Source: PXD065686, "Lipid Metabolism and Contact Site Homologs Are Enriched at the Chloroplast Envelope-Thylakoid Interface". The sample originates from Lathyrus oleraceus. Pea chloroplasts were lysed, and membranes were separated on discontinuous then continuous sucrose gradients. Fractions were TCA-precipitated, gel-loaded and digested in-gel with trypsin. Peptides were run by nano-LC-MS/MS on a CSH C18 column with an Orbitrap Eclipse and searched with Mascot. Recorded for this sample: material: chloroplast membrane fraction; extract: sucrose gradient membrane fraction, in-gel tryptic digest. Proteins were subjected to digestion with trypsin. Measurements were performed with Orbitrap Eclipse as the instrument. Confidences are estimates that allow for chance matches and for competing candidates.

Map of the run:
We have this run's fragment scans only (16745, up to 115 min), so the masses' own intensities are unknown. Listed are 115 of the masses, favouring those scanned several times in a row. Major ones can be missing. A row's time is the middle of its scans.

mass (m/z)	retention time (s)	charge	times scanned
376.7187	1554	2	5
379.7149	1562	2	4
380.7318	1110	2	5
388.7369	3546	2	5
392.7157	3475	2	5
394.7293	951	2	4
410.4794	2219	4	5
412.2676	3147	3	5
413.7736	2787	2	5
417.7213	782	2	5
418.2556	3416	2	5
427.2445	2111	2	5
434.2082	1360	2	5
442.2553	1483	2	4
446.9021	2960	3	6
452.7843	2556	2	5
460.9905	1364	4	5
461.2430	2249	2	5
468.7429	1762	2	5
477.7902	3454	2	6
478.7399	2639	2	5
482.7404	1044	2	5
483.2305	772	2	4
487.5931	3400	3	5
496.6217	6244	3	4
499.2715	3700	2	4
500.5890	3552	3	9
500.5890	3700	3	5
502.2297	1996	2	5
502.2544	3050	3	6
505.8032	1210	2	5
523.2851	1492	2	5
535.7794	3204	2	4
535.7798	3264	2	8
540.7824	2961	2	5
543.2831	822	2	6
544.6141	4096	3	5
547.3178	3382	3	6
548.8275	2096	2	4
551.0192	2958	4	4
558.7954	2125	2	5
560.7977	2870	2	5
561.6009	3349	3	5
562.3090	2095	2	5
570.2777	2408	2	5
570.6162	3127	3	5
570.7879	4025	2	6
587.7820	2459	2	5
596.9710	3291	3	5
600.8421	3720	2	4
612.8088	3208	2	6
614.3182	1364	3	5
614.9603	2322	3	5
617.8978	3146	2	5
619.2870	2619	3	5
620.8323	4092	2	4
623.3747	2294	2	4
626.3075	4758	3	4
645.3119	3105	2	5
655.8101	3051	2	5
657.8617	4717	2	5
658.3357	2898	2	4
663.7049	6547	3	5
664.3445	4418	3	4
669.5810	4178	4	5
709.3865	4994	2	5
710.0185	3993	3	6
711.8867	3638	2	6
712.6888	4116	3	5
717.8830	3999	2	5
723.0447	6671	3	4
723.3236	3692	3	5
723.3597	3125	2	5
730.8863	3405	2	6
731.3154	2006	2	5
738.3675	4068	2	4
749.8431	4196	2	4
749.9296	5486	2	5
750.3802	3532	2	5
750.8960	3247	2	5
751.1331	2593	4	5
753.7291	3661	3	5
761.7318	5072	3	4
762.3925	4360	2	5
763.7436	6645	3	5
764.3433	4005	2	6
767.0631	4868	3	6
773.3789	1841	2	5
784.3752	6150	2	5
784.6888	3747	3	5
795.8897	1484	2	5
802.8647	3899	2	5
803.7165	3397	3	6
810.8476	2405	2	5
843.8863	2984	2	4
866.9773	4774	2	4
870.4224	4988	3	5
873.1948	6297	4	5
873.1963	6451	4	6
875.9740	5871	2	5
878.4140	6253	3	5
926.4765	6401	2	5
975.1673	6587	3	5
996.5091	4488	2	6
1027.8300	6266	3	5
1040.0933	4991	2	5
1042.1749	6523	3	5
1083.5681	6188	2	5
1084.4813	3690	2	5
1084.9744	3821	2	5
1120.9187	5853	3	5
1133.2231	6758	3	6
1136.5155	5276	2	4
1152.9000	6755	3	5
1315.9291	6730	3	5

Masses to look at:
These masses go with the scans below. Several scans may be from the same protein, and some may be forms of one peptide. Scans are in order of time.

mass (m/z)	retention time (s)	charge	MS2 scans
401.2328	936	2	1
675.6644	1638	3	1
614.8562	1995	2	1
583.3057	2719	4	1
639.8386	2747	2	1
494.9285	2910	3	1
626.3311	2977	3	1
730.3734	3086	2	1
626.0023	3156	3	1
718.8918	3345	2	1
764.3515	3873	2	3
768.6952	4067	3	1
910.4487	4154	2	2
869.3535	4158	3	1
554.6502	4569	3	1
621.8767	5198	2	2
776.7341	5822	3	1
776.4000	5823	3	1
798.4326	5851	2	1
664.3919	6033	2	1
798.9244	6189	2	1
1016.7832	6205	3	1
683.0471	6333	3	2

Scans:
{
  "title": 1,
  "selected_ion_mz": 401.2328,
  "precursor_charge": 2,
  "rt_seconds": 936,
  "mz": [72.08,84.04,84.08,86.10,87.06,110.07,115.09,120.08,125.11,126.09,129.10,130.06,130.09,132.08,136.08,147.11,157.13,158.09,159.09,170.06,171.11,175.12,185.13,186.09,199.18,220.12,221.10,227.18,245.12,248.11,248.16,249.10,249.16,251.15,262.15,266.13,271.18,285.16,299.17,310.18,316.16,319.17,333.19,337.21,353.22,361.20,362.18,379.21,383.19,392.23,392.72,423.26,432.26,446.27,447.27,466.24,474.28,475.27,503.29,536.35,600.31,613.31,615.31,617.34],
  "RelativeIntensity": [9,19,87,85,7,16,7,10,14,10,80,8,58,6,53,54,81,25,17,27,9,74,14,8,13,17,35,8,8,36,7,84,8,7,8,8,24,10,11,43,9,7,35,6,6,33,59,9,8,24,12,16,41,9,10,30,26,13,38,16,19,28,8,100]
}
What each peak is: y1 175.12, y2 262.15, y3 333.19, y4 432.26, y5 503.29, y6 617.34, b2 185.13, b3 299.17, y1-NH3 158.09, y2-NH3 245.12, y3-NH3 316.16, y6-NH3 600.31, a2 157.13, a3 271.18, parent-H2O++ 392.23, parent-NH3++ 392.72, NAV internal 285.16, imm. V 72.08, imm. L/I 86.10, imm. N 87.06
Assignment: ALNAVASR
Reliability: very strong, 99%

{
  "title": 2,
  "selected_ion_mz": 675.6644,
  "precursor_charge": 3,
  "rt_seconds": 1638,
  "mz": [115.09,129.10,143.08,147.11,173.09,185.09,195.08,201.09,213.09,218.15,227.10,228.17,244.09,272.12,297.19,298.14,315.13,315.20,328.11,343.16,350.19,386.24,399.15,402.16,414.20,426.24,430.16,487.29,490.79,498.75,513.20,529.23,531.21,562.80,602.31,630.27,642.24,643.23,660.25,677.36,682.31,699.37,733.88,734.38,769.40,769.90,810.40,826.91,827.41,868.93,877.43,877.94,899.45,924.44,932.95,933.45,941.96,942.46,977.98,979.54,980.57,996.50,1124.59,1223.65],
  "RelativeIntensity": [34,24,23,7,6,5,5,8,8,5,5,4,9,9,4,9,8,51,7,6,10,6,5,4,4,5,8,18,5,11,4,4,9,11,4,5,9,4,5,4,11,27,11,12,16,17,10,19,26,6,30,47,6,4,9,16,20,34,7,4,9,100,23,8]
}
What each peak is: y1 147.11, y2 218.15, y3 315.20, y4 386.24, y5 487.29, y7 699.37, y7++ 350.19, y9 899.45, y10 996.50, y10++ 498.75, y11 1124.59, y11++ 562.80, y14++ 733.88, y15++ 769.40, y16++ 826.91, y17++ 877.43, y18++ 941.96, b2 143.08, b3 272.12, y1-H2O 129.10, y3-H2O 297.19, y17-NH3++ 868.93, y18-H2O++ 932.95, a2 115.09, TA internal 173.09, PD-CO internal 185.09, AE internal 201.09, PD internal 213.09, PE internal 227.10, VK internal 228.17, NE internal 244.09, PEA internal 298.14, ANE internal 315.13, NEV internal 343.16, TDAN internal 402.16, ANEV internal 414.20, KPEA internal 426.24, DANE internal 430.16, y14++ isotope 734.38, y15++ isotope 769.90, y16++ isotope 827.41, y17++ isotope 877.94, y18-H2O++ isotope 933.45, y18++ isotope 942.46
Assignment: AAETDANEVKPEAPDTAPAK
Reliability: very strong, 99%

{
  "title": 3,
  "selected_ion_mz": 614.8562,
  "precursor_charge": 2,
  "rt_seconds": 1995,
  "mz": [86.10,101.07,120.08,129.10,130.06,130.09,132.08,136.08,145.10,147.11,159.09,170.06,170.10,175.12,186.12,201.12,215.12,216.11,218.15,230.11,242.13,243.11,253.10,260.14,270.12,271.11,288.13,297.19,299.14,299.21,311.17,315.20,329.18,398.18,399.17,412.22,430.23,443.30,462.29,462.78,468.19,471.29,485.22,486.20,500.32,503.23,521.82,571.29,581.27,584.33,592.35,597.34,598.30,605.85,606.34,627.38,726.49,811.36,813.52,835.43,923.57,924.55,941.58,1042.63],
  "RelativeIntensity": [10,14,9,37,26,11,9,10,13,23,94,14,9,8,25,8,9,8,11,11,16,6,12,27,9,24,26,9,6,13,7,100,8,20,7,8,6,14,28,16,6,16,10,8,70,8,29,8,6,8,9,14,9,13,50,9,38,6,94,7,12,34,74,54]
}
What each peak is: y1 147.11, y2 218.15, y3 315.20, y4 443.30, y5 500.32, y7 726.49, y8 813.52, y9 941.58, y9++ 471.29, y10 1042.63, y10++ 521.82, b2 288.13, b4 503.23, y1-H2O 129.10, y1-NH3 130.09, y2-NH3 201.12, y3-H2O 297.19, y9-H2O 923.57, y9-NH3 924.55, y9-H2O++ 462.29, y9-NH3++ 462.78, b2-H2O 270.12, b3-H2O 398.18, b3-NH3 399.17, b4-H2O 485.22, b4-NH3 486.20, b5-H2O 598.30, a2 260.14, parent-H2O++ 605.85, parent-NH3++ 606.34, GK internal 186.12, TQ internal 230.11, LGK internal 299.21, QSL-H2O internal 311.17, QSL internal 329.18, TQSL internal 430.23, imm. L/I 86.10, imm. Q 101.07, imm. W 159.09
Assignment: WTQSLLGKPAK
Reliability: very strong, 99%

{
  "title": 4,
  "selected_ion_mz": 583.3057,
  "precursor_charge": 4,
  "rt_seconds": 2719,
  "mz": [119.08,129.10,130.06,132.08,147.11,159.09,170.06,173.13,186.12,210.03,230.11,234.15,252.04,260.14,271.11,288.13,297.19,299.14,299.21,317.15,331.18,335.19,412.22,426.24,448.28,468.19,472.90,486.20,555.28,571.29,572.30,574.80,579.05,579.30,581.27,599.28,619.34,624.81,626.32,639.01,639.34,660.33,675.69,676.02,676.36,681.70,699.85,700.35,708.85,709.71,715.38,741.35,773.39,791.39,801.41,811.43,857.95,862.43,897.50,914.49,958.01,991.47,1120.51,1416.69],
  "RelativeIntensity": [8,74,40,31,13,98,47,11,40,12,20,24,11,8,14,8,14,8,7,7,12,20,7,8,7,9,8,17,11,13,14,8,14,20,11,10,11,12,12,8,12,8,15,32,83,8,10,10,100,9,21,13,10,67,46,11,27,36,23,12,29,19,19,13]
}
Against scan 3, the neutral mass is about 1101.50 Da heavier. The peaks in common include scan 3's b2 and y1. Moved by the same mass: scan 3's y3 to 1416.69 (y14 here).
What each peak is: y1 147.11, y2 234.15, y3 335.19, y4 448.28, y6 619.34, y7 676.36, y8 791.39, y9 862.43, y10 991.47, y11 1120.51, y12++ 624.81, y13++ 660.33, y14 1416.69, y14++ 708.85, y14+++ 472.90, y16++ 801.41, y17++ 857.95, y17+++ 572.30, y18++ 914.49, y19++ 958.01, y19+++ 639.01, y20+++ 681.70, y21+++ 715.38, b2 288.13, b16+++ 571.29, y1-H2O 129.10, y14-H2O++ 699.85, b4-NH3 486.20, b5-NH3 599.28, a2 260.14, parent-NH3++++ 579.05, GK internal 186.12, TQ internal 230.11, KPA internal 297.19, TQS-H2O internal 299.14, LGK internal 299.21, TQS internal 317.15, PAKE internal 426.24, PAKEE internal 555.28, PAKEEA internal 626.32, imm. W 159.09, parent-NH3++++ isotope 579.30, y19+++ isotope 639.34, y14-H2O++ isotope 700.35
Assignment: WTQSLLGKPAKEEAN(+0.98)GGNLTSK
Reliability: very strong, 99%

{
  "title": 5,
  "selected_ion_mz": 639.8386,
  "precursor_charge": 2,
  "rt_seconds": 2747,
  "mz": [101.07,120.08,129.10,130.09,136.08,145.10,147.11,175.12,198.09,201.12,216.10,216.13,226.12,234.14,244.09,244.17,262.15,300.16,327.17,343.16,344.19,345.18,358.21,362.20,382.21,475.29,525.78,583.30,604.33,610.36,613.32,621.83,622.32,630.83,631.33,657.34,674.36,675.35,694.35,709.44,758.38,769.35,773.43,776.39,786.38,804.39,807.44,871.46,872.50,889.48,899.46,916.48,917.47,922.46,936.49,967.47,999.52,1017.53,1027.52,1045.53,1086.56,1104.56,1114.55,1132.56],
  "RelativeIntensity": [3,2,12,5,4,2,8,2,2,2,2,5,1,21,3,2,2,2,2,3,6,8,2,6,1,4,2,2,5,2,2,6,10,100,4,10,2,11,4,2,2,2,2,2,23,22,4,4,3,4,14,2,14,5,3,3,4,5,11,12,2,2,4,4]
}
What each peak is: y1 175.12, y6 694.35, y7 807.44, y8 922.46, y9++ 525.78, y10++ 583.30, b10 1104.56, b10-H2O 1086.56, a2 201.12, parent-H2O++ 630.83, parent-NH3++ 631.33, LGE internal 300.16, imm. F 120.08
Assignment: IDKDLGEVSFR
Reliability: very strong, 98%

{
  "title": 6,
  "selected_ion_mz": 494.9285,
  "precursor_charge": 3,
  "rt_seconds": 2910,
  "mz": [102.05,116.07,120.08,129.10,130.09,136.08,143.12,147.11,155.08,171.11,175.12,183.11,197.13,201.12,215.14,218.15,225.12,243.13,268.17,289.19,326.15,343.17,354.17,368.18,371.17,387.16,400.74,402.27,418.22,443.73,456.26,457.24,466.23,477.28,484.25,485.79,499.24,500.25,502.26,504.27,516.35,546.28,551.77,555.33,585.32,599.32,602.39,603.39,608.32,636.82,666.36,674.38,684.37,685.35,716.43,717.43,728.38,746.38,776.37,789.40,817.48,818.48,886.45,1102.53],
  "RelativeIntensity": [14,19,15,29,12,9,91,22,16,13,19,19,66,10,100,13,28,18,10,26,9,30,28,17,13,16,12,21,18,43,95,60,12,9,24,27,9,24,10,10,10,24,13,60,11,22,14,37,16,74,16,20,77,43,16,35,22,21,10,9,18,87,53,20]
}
What each peak is: y1 175.12, y3 418.22, y4 546.28, y5 674.38, y6 789.40, y7 886.45, y7++ 443.73, y9 1102.53, y9++ 551.77, y10++ 608.32, y11++ 636.82, y12++ 685.35, y12+++ 457.24, b3 268.17, y8-H2O++ 499.24, imm. E 102.05
Assignment: IPGLSEPDKQGWR
Reliability: very strong, 99%
Another precursor seems to contribute: GLTNSLLAAK [z=2] - y1 147.11, b2 171.11, y2 218.15, y3 289.19, y4 402.27, y6 602.39, y7 716.43, y8 817.48

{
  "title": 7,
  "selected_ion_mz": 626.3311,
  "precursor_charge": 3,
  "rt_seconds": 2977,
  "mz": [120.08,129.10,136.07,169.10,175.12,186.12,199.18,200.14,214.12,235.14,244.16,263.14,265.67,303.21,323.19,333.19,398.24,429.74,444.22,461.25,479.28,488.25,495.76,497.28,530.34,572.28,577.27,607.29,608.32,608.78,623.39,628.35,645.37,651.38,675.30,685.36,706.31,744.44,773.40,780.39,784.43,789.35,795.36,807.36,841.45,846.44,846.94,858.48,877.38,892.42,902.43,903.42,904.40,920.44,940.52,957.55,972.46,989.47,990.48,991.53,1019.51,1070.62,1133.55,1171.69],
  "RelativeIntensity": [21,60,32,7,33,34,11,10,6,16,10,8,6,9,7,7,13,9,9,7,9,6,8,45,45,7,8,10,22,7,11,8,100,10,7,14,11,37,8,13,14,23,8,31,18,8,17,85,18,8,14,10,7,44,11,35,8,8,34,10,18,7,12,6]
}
What each peak is: y1 175.12, y2 303.21, y4 530.34, y4++ 265.67, y5 645.37, y5++ 323.19, y6 744.44, y7 858.48, y7++ 429.74, y8 957.55, y8++ 479.28, y9 1070.62, y10 1171.69, y14++ 846.44, b2 186.12, b3 333.19, b5 577.27, b6 706.31, b7 807.36, b8 920.44, b9 1019.51, b10 1133.55, y3-NH3++ 200.14, y5-NH3 628.35, y7-NH3 841.45, y8-NH3 940.52, b2-NH3 169.10, b7-H2O 789.35, b8-H2O 902.43, b8-NH3 903.42, VN internal 214.12, imm. F 120.08
Assignment: GKFDEETLVNVN(+0.98)NIKR
Reliability: very strong, 98%

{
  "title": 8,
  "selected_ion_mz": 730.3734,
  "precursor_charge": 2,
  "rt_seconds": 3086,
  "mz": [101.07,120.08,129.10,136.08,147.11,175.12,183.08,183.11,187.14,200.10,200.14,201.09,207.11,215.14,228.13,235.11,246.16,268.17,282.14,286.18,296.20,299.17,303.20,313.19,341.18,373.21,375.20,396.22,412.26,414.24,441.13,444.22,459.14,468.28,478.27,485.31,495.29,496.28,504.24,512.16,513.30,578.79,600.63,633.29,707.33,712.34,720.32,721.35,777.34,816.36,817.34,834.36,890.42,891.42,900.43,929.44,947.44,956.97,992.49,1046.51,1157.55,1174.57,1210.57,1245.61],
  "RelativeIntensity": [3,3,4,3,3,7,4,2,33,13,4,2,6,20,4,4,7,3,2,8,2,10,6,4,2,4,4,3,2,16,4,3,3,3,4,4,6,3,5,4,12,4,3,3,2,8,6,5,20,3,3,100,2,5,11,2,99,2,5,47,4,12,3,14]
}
What each peak is: y1 175.12, y2 246.16, y3 375.20, y4 504.24, y5 633.29, y6 720.32, y7 777.34, y8 834.36, y9 947.44, y10 1046.51, y11 1174.57, y12 1245.61, b2 215.14, b3 286.18, b4 414.24, b5 513.30, y8-H2O 816.36, y8-NH3 817.34, y9-H2O 929.44, y11-NH3 1157.55, y11-H2O++ 578.79, b3-H2O 268.17, b4-H2O 396.22, b5-H2O 495.29, b5-NH3 496.28, a2 187.14, a5 485.31, EA-H2O internal 183.08, AQ internal 200.10, QV-CO internal 200.14, EA internal 201.09, QV internal 228.13, AQV internal 299.17, LAQ internal 313.19, LAQV internal 412.26, imm. Q 101.07
Assignment: TLAQVIGGSEEEAR
Reliability: very strong, 99%

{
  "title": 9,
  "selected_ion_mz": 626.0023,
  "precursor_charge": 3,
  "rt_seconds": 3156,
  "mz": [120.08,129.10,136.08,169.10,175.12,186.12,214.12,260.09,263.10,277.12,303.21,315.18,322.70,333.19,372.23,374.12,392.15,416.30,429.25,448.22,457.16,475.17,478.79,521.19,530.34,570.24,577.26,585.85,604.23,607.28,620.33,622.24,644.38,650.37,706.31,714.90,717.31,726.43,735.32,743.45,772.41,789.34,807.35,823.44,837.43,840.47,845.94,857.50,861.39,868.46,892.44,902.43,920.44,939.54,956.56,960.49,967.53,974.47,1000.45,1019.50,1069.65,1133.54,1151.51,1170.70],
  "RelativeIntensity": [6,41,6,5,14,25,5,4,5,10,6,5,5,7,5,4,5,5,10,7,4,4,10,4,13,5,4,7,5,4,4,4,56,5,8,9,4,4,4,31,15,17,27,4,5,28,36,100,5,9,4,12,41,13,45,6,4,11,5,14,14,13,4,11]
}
Compared with scan 7, the neutral mass is about 0.99 Da lighter. The peaks in common include scan 7's b6, b7, b8, b9, b10, y1, y2 and y4. Shifted by that mass, divided by the ion's charge: scan 7's y5 to 644.38, y5++ to 322.70, y6 to 743.45, y7 to 857.50, y7++ to 429.25.
What each peak is: y1 175.12, y2 303.21, y3 416.30, y4 530.34, y5 644.38, y5++ 322.70, y6 743.45, y6++ 372.23, y7 857.50, y7++ 429.25, y8 956.56, y8++ 478.79, y9 1069.65, y10 1170.70, y10++ 585.85, y11++ 650.37, y12++ 714.90, y13++ 772.41, y14++ 845.94, b2 186.12, b3 333.19, b4 448.22, b5 577.26, b6 706.31, b7 807.35, b8 920.44, b9 1019.50, b10 1133.54, y6-NH3 726.43, y7-NH3 840.47, y8-NH3 939.54, y14-NH3++ 837.43, b2-NH3 169.10, b3-H2O 315.18, b7-H2O 789.34, b8-H2O 902.43, a8 892.44, parent-NH3+++ 620.33, VN internal 214.12, FD internal 263.10, DEE internal 374.12, FDE internal 392.15, DEET internal 475.17, FDEE internal 521.19, imm. F 120.08
Assignment: GKFDEETLVNVNNIKR
Reliability: very strong, 99%

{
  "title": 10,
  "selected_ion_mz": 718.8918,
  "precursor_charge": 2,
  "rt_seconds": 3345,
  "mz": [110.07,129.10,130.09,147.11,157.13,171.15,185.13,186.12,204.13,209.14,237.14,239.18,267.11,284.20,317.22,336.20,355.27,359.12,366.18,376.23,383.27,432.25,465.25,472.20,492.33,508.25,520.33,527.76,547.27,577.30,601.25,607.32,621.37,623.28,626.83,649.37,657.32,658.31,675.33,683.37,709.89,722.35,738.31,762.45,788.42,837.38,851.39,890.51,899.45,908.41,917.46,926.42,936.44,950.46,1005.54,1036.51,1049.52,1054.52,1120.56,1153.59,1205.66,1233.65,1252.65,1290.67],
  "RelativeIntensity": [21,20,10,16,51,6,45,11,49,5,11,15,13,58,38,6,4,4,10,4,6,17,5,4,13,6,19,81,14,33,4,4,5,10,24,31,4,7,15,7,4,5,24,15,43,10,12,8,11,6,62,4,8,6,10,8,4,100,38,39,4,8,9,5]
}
What each peak is: y1 147.11, y2 204.13, y3 317.22, y4 432.25, y5 547.27, y6 675.33, y7 788.42, y8 917.46, y9 1054.52, y9++ 527.76, y10 1153.59, y10++ 577.30, y11 1252.65, y11++ 626.83, y12++ 683.37, b2 185.13, b3 284.20, b4 383.27, b5 520.33, b6 649.37, b7 762.45, b8 890.51, b9 1005.54, b10 1120.56, b11 1233.65, b12 1290.67, y1-H2O 129.10, y1-NH3 130.09, y2-H2O 186.12, y6-H2O 657.32, y6-NH3 658.31, y8-H2O 899.45, y9-H2O 1036.51, a2 157.13, a4 355.27, a5 492.33, a6 621.37, a11 1205.66, parent-H2O++ 709.89, VH-CO internal 209.14, VH internal 237.14, HE internal 267.11, VVH internal 336.20, QDD internal 359.12, VHE internal 366.18, VVHE internal 465.25, LQDD internal 472.20, HELQ internal 508.25, imm. H 110.07
Assignment: ALVVHELQDDLGK
Reliability: very strong, 99%

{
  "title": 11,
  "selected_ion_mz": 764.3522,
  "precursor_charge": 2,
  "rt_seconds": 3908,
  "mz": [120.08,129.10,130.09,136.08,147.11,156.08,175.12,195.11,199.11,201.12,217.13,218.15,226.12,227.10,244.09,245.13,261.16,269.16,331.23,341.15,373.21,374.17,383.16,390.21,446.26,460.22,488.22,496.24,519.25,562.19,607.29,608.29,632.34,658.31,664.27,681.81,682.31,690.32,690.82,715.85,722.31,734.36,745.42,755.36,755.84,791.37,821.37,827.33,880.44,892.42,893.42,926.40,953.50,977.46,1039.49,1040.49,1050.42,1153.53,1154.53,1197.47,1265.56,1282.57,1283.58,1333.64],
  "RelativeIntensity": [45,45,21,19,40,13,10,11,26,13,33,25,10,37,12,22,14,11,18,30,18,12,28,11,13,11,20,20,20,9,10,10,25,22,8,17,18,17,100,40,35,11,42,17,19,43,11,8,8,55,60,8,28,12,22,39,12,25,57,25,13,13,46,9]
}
What each peak is: no ion series assigned
Assignment: unknown
Several fragments fit a peptide of similar m/z: FPENFTGC(+57.02)QDLAK [z=2] - y1 147.11, y2 218.15, b2 245.13, y3 331.23, b3 374.17, y4 446.26, b4 488.22, y7 791.37, y8 892.42, y9 1039.49, y10 1153.53, y11 1282.57

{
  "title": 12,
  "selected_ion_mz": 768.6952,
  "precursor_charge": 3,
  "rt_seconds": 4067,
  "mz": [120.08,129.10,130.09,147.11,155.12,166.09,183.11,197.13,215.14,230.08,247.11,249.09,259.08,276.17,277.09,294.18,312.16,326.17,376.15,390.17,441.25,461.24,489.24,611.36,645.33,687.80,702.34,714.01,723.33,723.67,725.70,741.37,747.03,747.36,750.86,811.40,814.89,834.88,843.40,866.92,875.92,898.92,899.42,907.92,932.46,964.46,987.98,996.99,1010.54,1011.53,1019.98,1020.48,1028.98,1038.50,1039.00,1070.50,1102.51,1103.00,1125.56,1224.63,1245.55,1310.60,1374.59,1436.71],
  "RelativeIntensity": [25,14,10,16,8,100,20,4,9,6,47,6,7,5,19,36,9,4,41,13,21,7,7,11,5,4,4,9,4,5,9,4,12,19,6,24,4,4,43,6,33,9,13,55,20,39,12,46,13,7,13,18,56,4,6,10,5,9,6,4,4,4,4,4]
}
What each peak is: no ion series assigned
Assignment: unidentified
Several fragments fit a peptide of similar m/z: VM(+15.99)EIEGQM(+15.99)EVDRNEGLFFK [z=3] - y1 147.11, b2 247.11, y2 294.18, b3 376.15, y3 441.25, b4 489.24, y5 611.36, y8 1010.54, y9 1125.56, y10 1224.63

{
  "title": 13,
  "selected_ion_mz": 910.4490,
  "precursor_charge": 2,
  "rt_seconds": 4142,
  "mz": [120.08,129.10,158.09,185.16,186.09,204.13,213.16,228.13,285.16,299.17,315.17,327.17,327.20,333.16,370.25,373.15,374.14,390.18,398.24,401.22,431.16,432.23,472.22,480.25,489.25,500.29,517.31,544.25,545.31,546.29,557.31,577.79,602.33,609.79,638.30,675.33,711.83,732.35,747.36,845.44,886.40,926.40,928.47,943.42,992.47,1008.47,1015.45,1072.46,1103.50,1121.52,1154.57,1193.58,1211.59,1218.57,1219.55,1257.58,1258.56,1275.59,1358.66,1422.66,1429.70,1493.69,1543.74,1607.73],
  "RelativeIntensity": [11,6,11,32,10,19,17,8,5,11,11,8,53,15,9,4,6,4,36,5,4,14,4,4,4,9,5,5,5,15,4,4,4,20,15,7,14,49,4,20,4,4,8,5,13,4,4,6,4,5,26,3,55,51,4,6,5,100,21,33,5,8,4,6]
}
What each peak is: y2 204.13, y5 546.29, y6 675.33, y7 732.35, y8 845.44, y9 992.47, y10 1121.52, y11 1218.57, y11++ 609.79, y12 1275.59, y12++ 638.30, y13 1422.66, y13++ 711.83, y14 1493.69, y15 1607.73, b2 213.16, b3 327.20, b4 398.24, b5 545.31, b6 602.33, y1-H2O 129.10, y3-H2O 315.17, y9-CH4SO 928.47, y10-H2O 1103.50, y11-CH4SO 1154.57, y11-CH4SO++ 577.79, y12-CH4SO 1211.59, y12-NH3 1258.56, y13-CH4SO 1358.66, y14-CH4SO 1429.70, y15-CH4SO 1543.74, b12-NH3 1257.58, a2 185.16, a4 370.25, a5 517.31, NA-CO internal 158.09, NA internal 186.09, IN internal 228.13, INA internal 299.17, NAF internal 333.16, PEM(+15.99) internal 374.14, NAFG internal 390.18, GPEM(+15.99) internal 431.16, PEM(+15.99)IG internal 544.25, imm. F 120.08
Assignment: VINAFGPEM(+15.99)IGENVEGK
Reliability: very strong, 99%

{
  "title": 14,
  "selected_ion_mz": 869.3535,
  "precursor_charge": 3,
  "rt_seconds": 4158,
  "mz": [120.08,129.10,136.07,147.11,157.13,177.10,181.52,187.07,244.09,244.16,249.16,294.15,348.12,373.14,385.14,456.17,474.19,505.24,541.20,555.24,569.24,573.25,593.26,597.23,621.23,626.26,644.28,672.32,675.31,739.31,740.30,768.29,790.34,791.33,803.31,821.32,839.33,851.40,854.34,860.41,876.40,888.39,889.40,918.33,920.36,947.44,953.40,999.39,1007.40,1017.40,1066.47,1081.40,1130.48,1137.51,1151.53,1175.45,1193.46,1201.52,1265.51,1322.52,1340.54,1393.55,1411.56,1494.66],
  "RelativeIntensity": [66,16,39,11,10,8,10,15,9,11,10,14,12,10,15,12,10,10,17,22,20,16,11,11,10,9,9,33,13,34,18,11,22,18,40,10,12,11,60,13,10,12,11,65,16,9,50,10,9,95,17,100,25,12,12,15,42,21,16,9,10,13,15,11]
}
What each peak is: no ion series assigned
Assignment: none found

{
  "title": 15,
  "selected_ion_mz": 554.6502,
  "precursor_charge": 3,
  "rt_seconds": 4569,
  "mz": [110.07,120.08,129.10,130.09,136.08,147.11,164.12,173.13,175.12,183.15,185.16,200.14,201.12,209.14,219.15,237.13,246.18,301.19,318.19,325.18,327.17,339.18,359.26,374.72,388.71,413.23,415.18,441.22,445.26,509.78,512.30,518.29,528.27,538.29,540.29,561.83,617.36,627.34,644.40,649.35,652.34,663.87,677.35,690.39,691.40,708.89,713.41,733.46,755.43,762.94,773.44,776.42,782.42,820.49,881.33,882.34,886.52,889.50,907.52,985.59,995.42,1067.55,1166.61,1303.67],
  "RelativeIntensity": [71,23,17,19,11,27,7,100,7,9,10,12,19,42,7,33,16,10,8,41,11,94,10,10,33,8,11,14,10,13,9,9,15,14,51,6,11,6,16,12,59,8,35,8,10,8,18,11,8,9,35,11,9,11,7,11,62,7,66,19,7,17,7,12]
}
What each peak is: y1 147.11, y2 246.18, y3 359.26, y6 644.40, y7 773.44, y8 886.52, y9 985.59, y10++ 561.83, y12++ 663.87, y13++ 713.41, y14++ 762.94, b2 237.13, b5 540.29, b6 677.35, b6++ 339.18, b7 776.42, b7++ 388.71, b8 889.50, b8++ 445.26, b9++ 509.78, b10++ 538.29, b12 1303.67, b12++ 652.34, b13++ 708.89, y1-H2O 129.10, y1-NH3 130.09, y7-H2O 755.43, b3-H2O 318.19, a2 209.14, a5 512.30, a6 649.35, EGLD internal 415.18, VFGH internal 441.22, imm. H 110.07, imm. F 120.08
Assignment: HVVFGHVIEGLDIVK
Reliability: very strong, 99%

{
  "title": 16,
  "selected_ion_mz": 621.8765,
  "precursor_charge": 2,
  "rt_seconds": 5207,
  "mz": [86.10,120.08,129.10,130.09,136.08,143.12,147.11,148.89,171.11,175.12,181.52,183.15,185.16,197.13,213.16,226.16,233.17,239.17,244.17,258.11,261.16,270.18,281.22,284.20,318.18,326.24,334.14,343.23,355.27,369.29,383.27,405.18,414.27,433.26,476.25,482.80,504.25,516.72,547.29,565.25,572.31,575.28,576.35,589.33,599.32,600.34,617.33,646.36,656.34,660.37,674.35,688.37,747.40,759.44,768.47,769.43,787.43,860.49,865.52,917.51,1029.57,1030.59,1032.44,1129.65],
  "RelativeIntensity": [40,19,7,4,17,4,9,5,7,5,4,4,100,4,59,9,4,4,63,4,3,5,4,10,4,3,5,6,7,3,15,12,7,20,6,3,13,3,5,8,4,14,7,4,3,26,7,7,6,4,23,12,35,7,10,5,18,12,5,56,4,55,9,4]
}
What each peak is: y1 147.11, y2 244.17, y3 343.23, y4 414.27, y6 600.34, y7 747.40, y8 860.49, y9 917.51, y10 1030.59, y11 1129.65, b2 213.16, b3 326.24, b4 383.27, y1-H2O 129.10, y1-NH3 130.09, y2-H2O 226.16, a2 185.16, a4 355.27, IG-CO internal 143.12, IG internal 171.11, VP internal 197.13, LF-CO internal 233.17, GEA internal 258.11, LF internal 261.16, VIG internal 270.18, IGL internal 284.20, GLF internal 318.18, FGE internal 334.14, FGEA internal 405.18, imm. L/I 86.10, imm. F 120.08
Assignment: IVIGLFGEAVPK
Reliability: very strong, 99%

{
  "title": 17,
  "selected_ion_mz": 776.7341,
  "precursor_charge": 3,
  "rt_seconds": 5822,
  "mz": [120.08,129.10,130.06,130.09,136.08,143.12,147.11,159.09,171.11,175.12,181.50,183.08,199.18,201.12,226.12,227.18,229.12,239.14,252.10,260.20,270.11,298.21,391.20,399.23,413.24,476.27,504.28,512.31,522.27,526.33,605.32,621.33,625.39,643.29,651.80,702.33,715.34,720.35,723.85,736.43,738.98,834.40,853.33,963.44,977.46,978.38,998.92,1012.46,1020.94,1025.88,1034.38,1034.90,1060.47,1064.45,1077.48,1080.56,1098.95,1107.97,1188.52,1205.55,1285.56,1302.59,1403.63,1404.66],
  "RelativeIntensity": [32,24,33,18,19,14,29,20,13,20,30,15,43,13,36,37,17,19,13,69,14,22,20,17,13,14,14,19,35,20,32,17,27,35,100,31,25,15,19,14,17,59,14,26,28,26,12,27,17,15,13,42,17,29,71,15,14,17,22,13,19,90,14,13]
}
What each peak is: y1 175.12, y3 391.20, y4 504.28, y5 605.32, y6 720.35, y7 834.40, y8 963.44, y9 1077.48, y10 1205.55, y11 1302.59, y11++ 651.80, y12 1403.63, y12++ 702.33, b2 227.18, b3 298.21, b5 526.33, b6 625.39, y9-NH3 1060.47, y10-NH3 1188.52, y11-NH3 1285.56, y11-NH3++ 643.29, a2 199.18, AV-CO internal 143.12, AV internal 171.11, LS internal 201.12, PQ internal 226.12, VE internal 229.12, AVEV internal 399.23, LAVE internal 413.24, imm. W 159.09
Assignment: LLAVEVLWTPQNENDTLSER as its M+1 isotope
Reliability: very strong, 99%

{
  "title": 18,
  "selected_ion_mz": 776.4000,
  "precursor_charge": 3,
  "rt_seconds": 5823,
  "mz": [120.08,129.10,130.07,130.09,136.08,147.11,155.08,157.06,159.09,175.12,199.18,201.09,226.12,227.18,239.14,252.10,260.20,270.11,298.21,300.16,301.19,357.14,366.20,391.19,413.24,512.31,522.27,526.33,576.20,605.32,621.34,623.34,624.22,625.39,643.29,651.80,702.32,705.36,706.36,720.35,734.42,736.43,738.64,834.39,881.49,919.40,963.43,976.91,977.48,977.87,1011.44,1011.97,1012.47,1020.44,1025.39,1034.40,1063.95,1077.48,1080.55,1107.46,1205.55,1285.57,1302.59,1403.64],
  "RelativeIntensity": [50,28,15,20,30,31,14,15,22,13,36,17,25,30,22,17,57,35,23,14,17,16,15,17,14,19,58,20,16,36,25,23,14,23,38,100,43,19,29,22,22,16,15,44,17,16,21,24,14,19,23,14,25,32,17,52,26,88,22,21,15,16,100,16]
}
What each peak is: y1 175.12, y3 391.19, y5 605.32, y6 720.35, y7 834.39, y8 963.43, y9 1077.48, y10 1205.55, y11 1302.59, y11++ 651.80, y12 1403.64, y12++ 702.32, b2 227.18, b3 298.21, b5 526.33, b6 625.39, y11-NH3 1285.57, y11-NH3++ 643.29, a2 199.18, PQ internal 226.12, AVE internal 300.16, imm. W 159.09
Assignment: LLAVEVLWTPQNENDTLSER
Reliability: very strong, 99%

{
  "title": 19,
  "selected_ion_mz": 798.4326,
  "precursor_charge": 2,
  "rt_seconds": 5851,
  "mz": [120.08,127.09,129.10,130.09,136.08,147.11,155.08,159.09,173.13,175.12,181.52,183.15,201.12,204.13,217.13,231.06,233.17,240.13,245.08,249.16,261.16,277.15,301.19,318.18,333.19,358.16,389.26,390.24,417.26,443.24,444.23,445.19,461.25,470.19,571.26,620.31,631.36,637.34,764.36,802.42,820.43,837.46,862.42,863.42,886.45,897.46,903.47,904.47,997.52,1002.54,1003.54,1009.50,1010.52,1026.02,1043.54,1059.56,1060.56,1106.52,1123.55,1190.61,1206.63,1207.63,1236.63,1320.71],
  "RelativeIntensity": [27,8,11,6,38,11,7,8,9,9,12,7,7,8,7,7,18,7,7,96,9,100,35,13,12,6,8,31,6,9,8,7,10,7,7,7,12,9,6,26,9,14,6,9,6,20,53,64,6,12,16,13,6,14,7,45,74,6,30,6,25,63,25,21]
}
What each peak is: y1 147.11, y2 333.19, y3 461.25, y5 631.36, y7 802.42, y8 903.47, y9 1002.54, y10 1059.56, y11 1206.63, b2 277.15, b3 390.24, y1-H2O 129.10, y1-NH3 130.09, y3-H2O 443.24, y3-NH3 444.23, a2 249.16, VT-CO internal 173.13, VT internal 201.12, LF-CO internal 233.17, LF internal 261.16, LFG internal 318.18, imm. F 120.08, imm. Y 136.08, imm. W 159.09
Assignment: LYLFGVTGNGLQWK
Reliability: very strong, 99%

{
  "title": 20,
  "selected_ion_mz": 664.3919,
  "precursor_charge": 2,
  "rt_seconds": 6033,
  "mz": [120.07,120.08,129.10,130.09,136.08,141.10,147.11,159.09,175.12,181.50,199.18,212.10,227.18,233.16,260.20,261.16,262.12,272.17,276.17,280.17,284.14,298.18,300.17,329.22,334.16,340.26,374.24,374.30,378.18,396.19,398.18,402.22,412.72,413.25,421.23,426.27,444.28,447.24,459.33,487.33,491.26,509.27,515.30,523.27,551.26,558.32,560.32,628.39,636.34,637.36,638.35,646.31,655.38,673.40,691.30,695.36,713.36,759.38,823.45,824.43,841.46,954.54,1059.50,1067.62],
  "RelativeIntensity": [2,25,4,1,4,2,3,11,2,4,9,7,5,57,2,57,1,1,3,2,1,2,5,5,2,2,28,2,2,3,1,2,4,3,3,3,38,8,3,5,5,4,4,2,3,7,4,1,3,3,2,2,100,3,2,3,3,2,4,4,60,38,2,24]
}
What each peak is: y1 147.11, y2 260.20, y4 444.28, y5 558.32, y6 655.38, y7 841.46, y7++ 421.23, y8 954.54, y9 1067.62, b2 261.16, b3 374.24, b4 487.33, b5 673.40, y1-H2O 129.10, y1-NH3 130.09, y4-H2O 426.27, y6-H2O 637.36, y6-NH3 638.35, y7-H2O 823.45, y7-NH3 824.43, y7-NH3++ 412.72, a2 233.16, a4 459.33, LI-CO internal 199.18, PN internal 212.10, LI internal 227.18, LW-CO internal 272.17, PSL-H2O internal 280.17, WP internal 284.14, PSL internal 298.18, LW internal 300.17, LIL internal 340.26, PNPS internal 396.19, WPN internal 398.18, ILW internal 413.25, PNPSL internal 509.27, imm. F 120.08, imm. W 159.09
Assignment: FLILWPNPSLK
Reliability: very strong, 99%

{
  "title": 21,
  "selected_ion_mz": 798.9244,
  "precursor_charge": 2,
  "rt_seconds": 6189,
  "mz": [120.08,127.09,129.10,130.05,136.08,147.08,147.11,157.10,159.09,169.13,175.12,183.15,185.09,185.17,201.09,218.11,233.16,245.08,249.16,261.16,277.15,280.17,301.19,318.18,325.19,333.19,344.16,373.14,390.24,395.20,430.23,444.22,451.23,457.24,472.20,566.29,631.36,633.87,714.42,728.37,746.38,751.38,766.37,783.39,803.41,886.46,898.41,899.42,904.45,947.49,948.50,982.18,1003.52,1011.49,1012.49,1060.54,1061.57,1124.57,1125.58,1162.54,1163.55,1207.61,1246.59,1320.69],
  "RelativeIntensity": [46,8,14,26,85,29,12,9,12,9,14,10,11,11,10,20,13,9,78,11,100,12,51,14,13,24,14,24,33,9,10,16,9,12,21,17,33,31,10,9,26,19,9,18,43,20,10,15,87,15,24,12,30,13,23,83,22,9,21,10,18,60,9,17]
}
Relative to scan 19, this peptide measures about 0.98 Da heavier. Recurring here: scan 19's b2, b3, y1, y2 and y5. Moved by the same mass: that scan's y7 to 803.41, y8 to 904.45, y9 to 1003.52, y10 to 1060.54, y11 to 1207.61.
What each peak is: y1 147.11, y2 333.19, y5 631.36, y6 746.38, y7 803.41, y8 904.45, y9 1003.52, y10 1060.54, y11 1207.61, y12 1320.69, b2 277.15, b3 390.24, y1-H2O 129.10, y3-NH3 444.22, a2 249.16, GV internal 157.10, LF-CO internal 233.16, LF internal 261.16, LFG internal 318.18, imm. F 120.08, imm. Y 136.08, imm. W 159.09
Assignment: LYLFGVTGN(+0.98)GLQWK
Reliability: very strong, 98%

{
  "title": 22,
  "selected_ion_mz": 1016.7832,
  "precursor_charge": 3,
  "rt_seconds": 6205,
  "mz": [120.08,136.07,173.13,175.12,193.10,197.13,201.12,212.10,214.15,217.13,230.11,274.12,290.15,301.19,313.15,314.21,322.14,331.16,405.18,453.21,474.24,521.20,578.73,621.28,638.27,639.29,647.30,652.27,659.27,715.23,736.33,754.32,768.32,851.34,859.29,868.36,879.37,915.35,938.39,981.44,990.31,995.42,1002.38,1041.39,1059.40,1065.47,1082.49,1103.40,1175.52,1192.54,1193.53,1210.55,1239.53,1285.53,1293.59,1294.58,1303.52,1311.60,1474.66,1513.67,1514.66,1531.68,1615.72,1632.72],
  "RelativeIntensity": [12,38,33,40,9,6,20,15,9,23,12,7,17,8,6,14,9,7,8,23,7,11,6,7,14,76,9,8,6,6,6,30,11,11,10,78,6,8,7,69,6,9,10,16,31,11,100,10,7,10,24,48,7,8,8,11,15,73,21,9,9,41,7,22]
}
What each peak is: y1 175.12, y2 290.15, y3 453.21, y4 639.29, y5 754.32, y6 868.36, y7 981.44, y8 1082.49, y9 1210.55, y10 1311.60, y11 1474.66, y12 1531.68, y13 1632.72, b2 201.12, b3 314.21, b4 474.24, b7 915.35, b8 1002.38, b9 1059.40, b11 1303.52, y4-H2O 621.28, y8-NH3 1065.47, y9-H2O 1192.54, y9-NH3 1193.53, y10-H2O 1293.59, y10-NH3 1294.58, y10-H2O++ 647.30, y12-H2O 1513.67, y12-NH3 1514.66, b7-CH4SO 851.34, b9-H2O 1041.39, b11-CH4SO 1239.53, a2 173.13, TQ-H2O internal 212.10, TQ internal 230.11, LC(+57.02) internal 274.12, TQT-H2O internal 313.15, TGY internal 322.14, TQT internal 331.16, imm. F 120.08, imm. Y 136.07
Assignment: SILC(+57.02)MM(+31.99)M(+15.99)SGPFLTGYTQTLNDWYDR
Reliability: very weak, 35%
Close rivals: SILC(+57.02)M(+31.99)MM(+15.99)SGPFLTGYTQTLNDWYDR - very weak, 30%; SILC(+57.02)M(+31.99)M(+15.99)MSGPFLTGYTQTLNDWYDR - very weak, 25%

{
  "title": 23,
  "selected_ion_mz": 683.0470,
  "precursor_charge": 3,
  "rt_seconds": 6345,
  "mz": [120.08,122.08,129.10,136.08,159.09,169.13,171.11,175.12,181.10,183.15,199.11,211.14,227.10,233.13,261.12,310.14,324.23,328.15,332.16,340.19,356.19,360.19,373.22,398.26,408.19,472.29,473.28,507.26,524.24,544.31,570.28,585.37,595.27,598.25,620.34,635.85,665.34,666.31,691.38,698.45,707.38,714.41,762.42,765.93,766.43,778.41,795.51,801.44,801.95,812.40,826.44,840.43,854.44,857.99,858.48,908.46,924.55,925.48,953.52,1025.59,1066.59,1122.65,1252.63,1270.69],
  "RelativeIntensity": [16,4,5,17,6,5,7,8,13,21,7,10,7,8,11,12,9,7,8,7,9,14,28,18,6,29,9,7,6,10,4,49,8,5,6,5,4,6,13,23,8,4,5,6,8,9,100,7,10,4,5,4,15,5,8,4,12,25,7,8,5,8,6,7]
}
What each peak is: y1 175.12, y3 373.22, y4 472.29, y5 585.37, y6 698.45, y7 795.51, y7++ 398.26, y8 924.55, y9 1025.59, y10 1122.65, b3 408.19, b4 507.26, b5 620.34, b6 691.38, b7 854.44, b8 925.48, b11 1252.63, y3-NH3 356.19, PT-CO internal 171.11, PT-H2O internal 181.10, PL-CO internal 183.15, PT internal 199.11, PL internal 211.14, EP internal 227.10, PY-CO internal 233.13, PY internal 261.12, PTE-H2O internal 310.14, PLL internal 324.23, PTE internal 328.15, YAP internal 332.16, EPL internal 340.19, PYV internal 360.19, PYVI internal 473.28, PYVIA internal 544.31, PYVIAY internal 707.38, imm. F 120.08, imm. Y 136.08
Assignment: FPYVIAYAPTEPLLVPTR
Reliability: very strong, 99%

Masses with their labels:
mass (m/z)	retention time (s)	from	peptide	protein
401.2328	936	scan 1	ALNAVASR	Malate dehydrogenase [NADP], chloroplastic (P21528)
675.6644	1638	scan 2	AAETDANEVKPEAPDTAPAK	Chlorophyll synthase, chloroplastic (A0A9D5B443)
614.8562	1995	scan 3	WTQSLLGKPAK	Uncharacterized protein (A0A9D5AG35)
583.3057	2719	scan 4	WTQSLLGKPAKEEAN(+0.98)GGNLTSK	Uncharacterized protein (A0A9D5AG35)
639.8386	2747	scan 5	IDKDLGEVSFR	Fe-S cluster assembly factor HCF101, chloroplastic (A0A9D5BE76)
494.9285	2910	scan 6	IPGLSEPDKQGWR	PsbP domain-containing protein 4 (A0A9D4WMT5)
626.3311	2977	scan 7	GKFDEETLVNVN(+0.98)NIKR	Myelin-associated oligodendrocyte basic protein (A0A9D5ATV1)
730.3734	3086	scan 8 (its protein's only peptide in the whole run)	TLAQVIGGSEEEAR	MORF/ORRM1/DAG-like MORF domain-containing protein (A0A9D4X185) (rests on one peptide)
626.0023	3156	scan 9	GKFDEETLVNVNNIKR	Myelin-associated oligodendrocyte basic protein (A0A9D5ATV1)
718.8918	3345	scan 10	ALVVHELQDDLGK	SODCP
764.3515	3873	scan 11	no label	-
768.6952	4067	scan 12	no label	-
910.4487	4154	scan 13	VINAFGPEM(+15.99)IGENVEGK	PsbP domain-containing protein 4 (A0A9D4WMT5)
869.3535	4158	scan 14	no label	-
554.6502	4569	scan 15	HVVFGHVIEGLDIVK	Peptidyl-prolyl cis-trans isomerase (A0A9D4WB51)
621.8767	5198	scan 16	IVIGLFGEAVPK	Peptidyl-prolyl cis-trans isomerase (A0A9D4WB51)
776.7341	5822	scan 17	LLAVEVLWTPQNENDTLSER as its M+1 isotope	Myelin-associated oligodendrocyte basic protein (A0A9D5ATV1)
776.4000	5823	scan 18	LLAVEVLWTPQNENDTLSER	Myelin-associated oligodendrocyte basic protein (A0A9D5ATV1)
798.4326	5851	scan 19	LYLFGVTGNGLQWK	PsbP domain-containing protein 4 (A0A9D4WMT5)
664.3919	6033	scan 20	FLILWPNPSLK	DUF1995 domain-containing protein (A0A9D4X4Q5)
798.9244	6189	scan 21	LYLFGVTGN(+0.98)GLQWK	PsbP domain-containing protein 4 (A0A9D4WMT5)
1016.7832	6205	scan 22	SILC(+57.02)MM(+31.99)M(+15.99)SGPFLTGYTQTLNDWYDR (site uncertain)	Chlorophyll synthase, chloroplastic (A0A9D5B443)
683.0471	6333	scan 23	FPYVIAYAPTEPLLVPTR	Protein COFACTOR ASSEMBLY OF COMPLEX C SUBUNIT B ccb3 (A0A9D4WDD6)

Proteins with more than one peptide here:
- Scans 2 and 22: 2 peptides of Chlorophyll synthase, chloroplastic (KIW84_034137, A0A9D5B443). These scans cover residues 50-69 and 129-153 of its 380 residues.
- Scans 3 and 4: 2 peptides of Uncharacterized protein (KIW84_053031, A0A9D5AG35). These scans cover residues 116-137 of its 246 residues.
- Scans 6, 13, 19 and 21: 3 peptides of PsbP domain-containing protein 4 (KIW84_052493, A0A9D4WMT5). These scans cover residues 91-103, 189-205 and 240-253 of its 269 residues.
- Scans 7, 9, 17 and 18: 2 peptides of Myelin-associated oligodendrocyte basic protein (KIW84_030383, A0A9D5ATV1). These scans cover residues 281-296 and 350-369 of its 381 residues.
- Scans 15 and 16: 2 peptides of Peptidyl-prolyl cis-trans isomerase (KIW84_064279, A0A9D4WB51). These scans cover residues 97-108 and 203-217 of its 247 residues.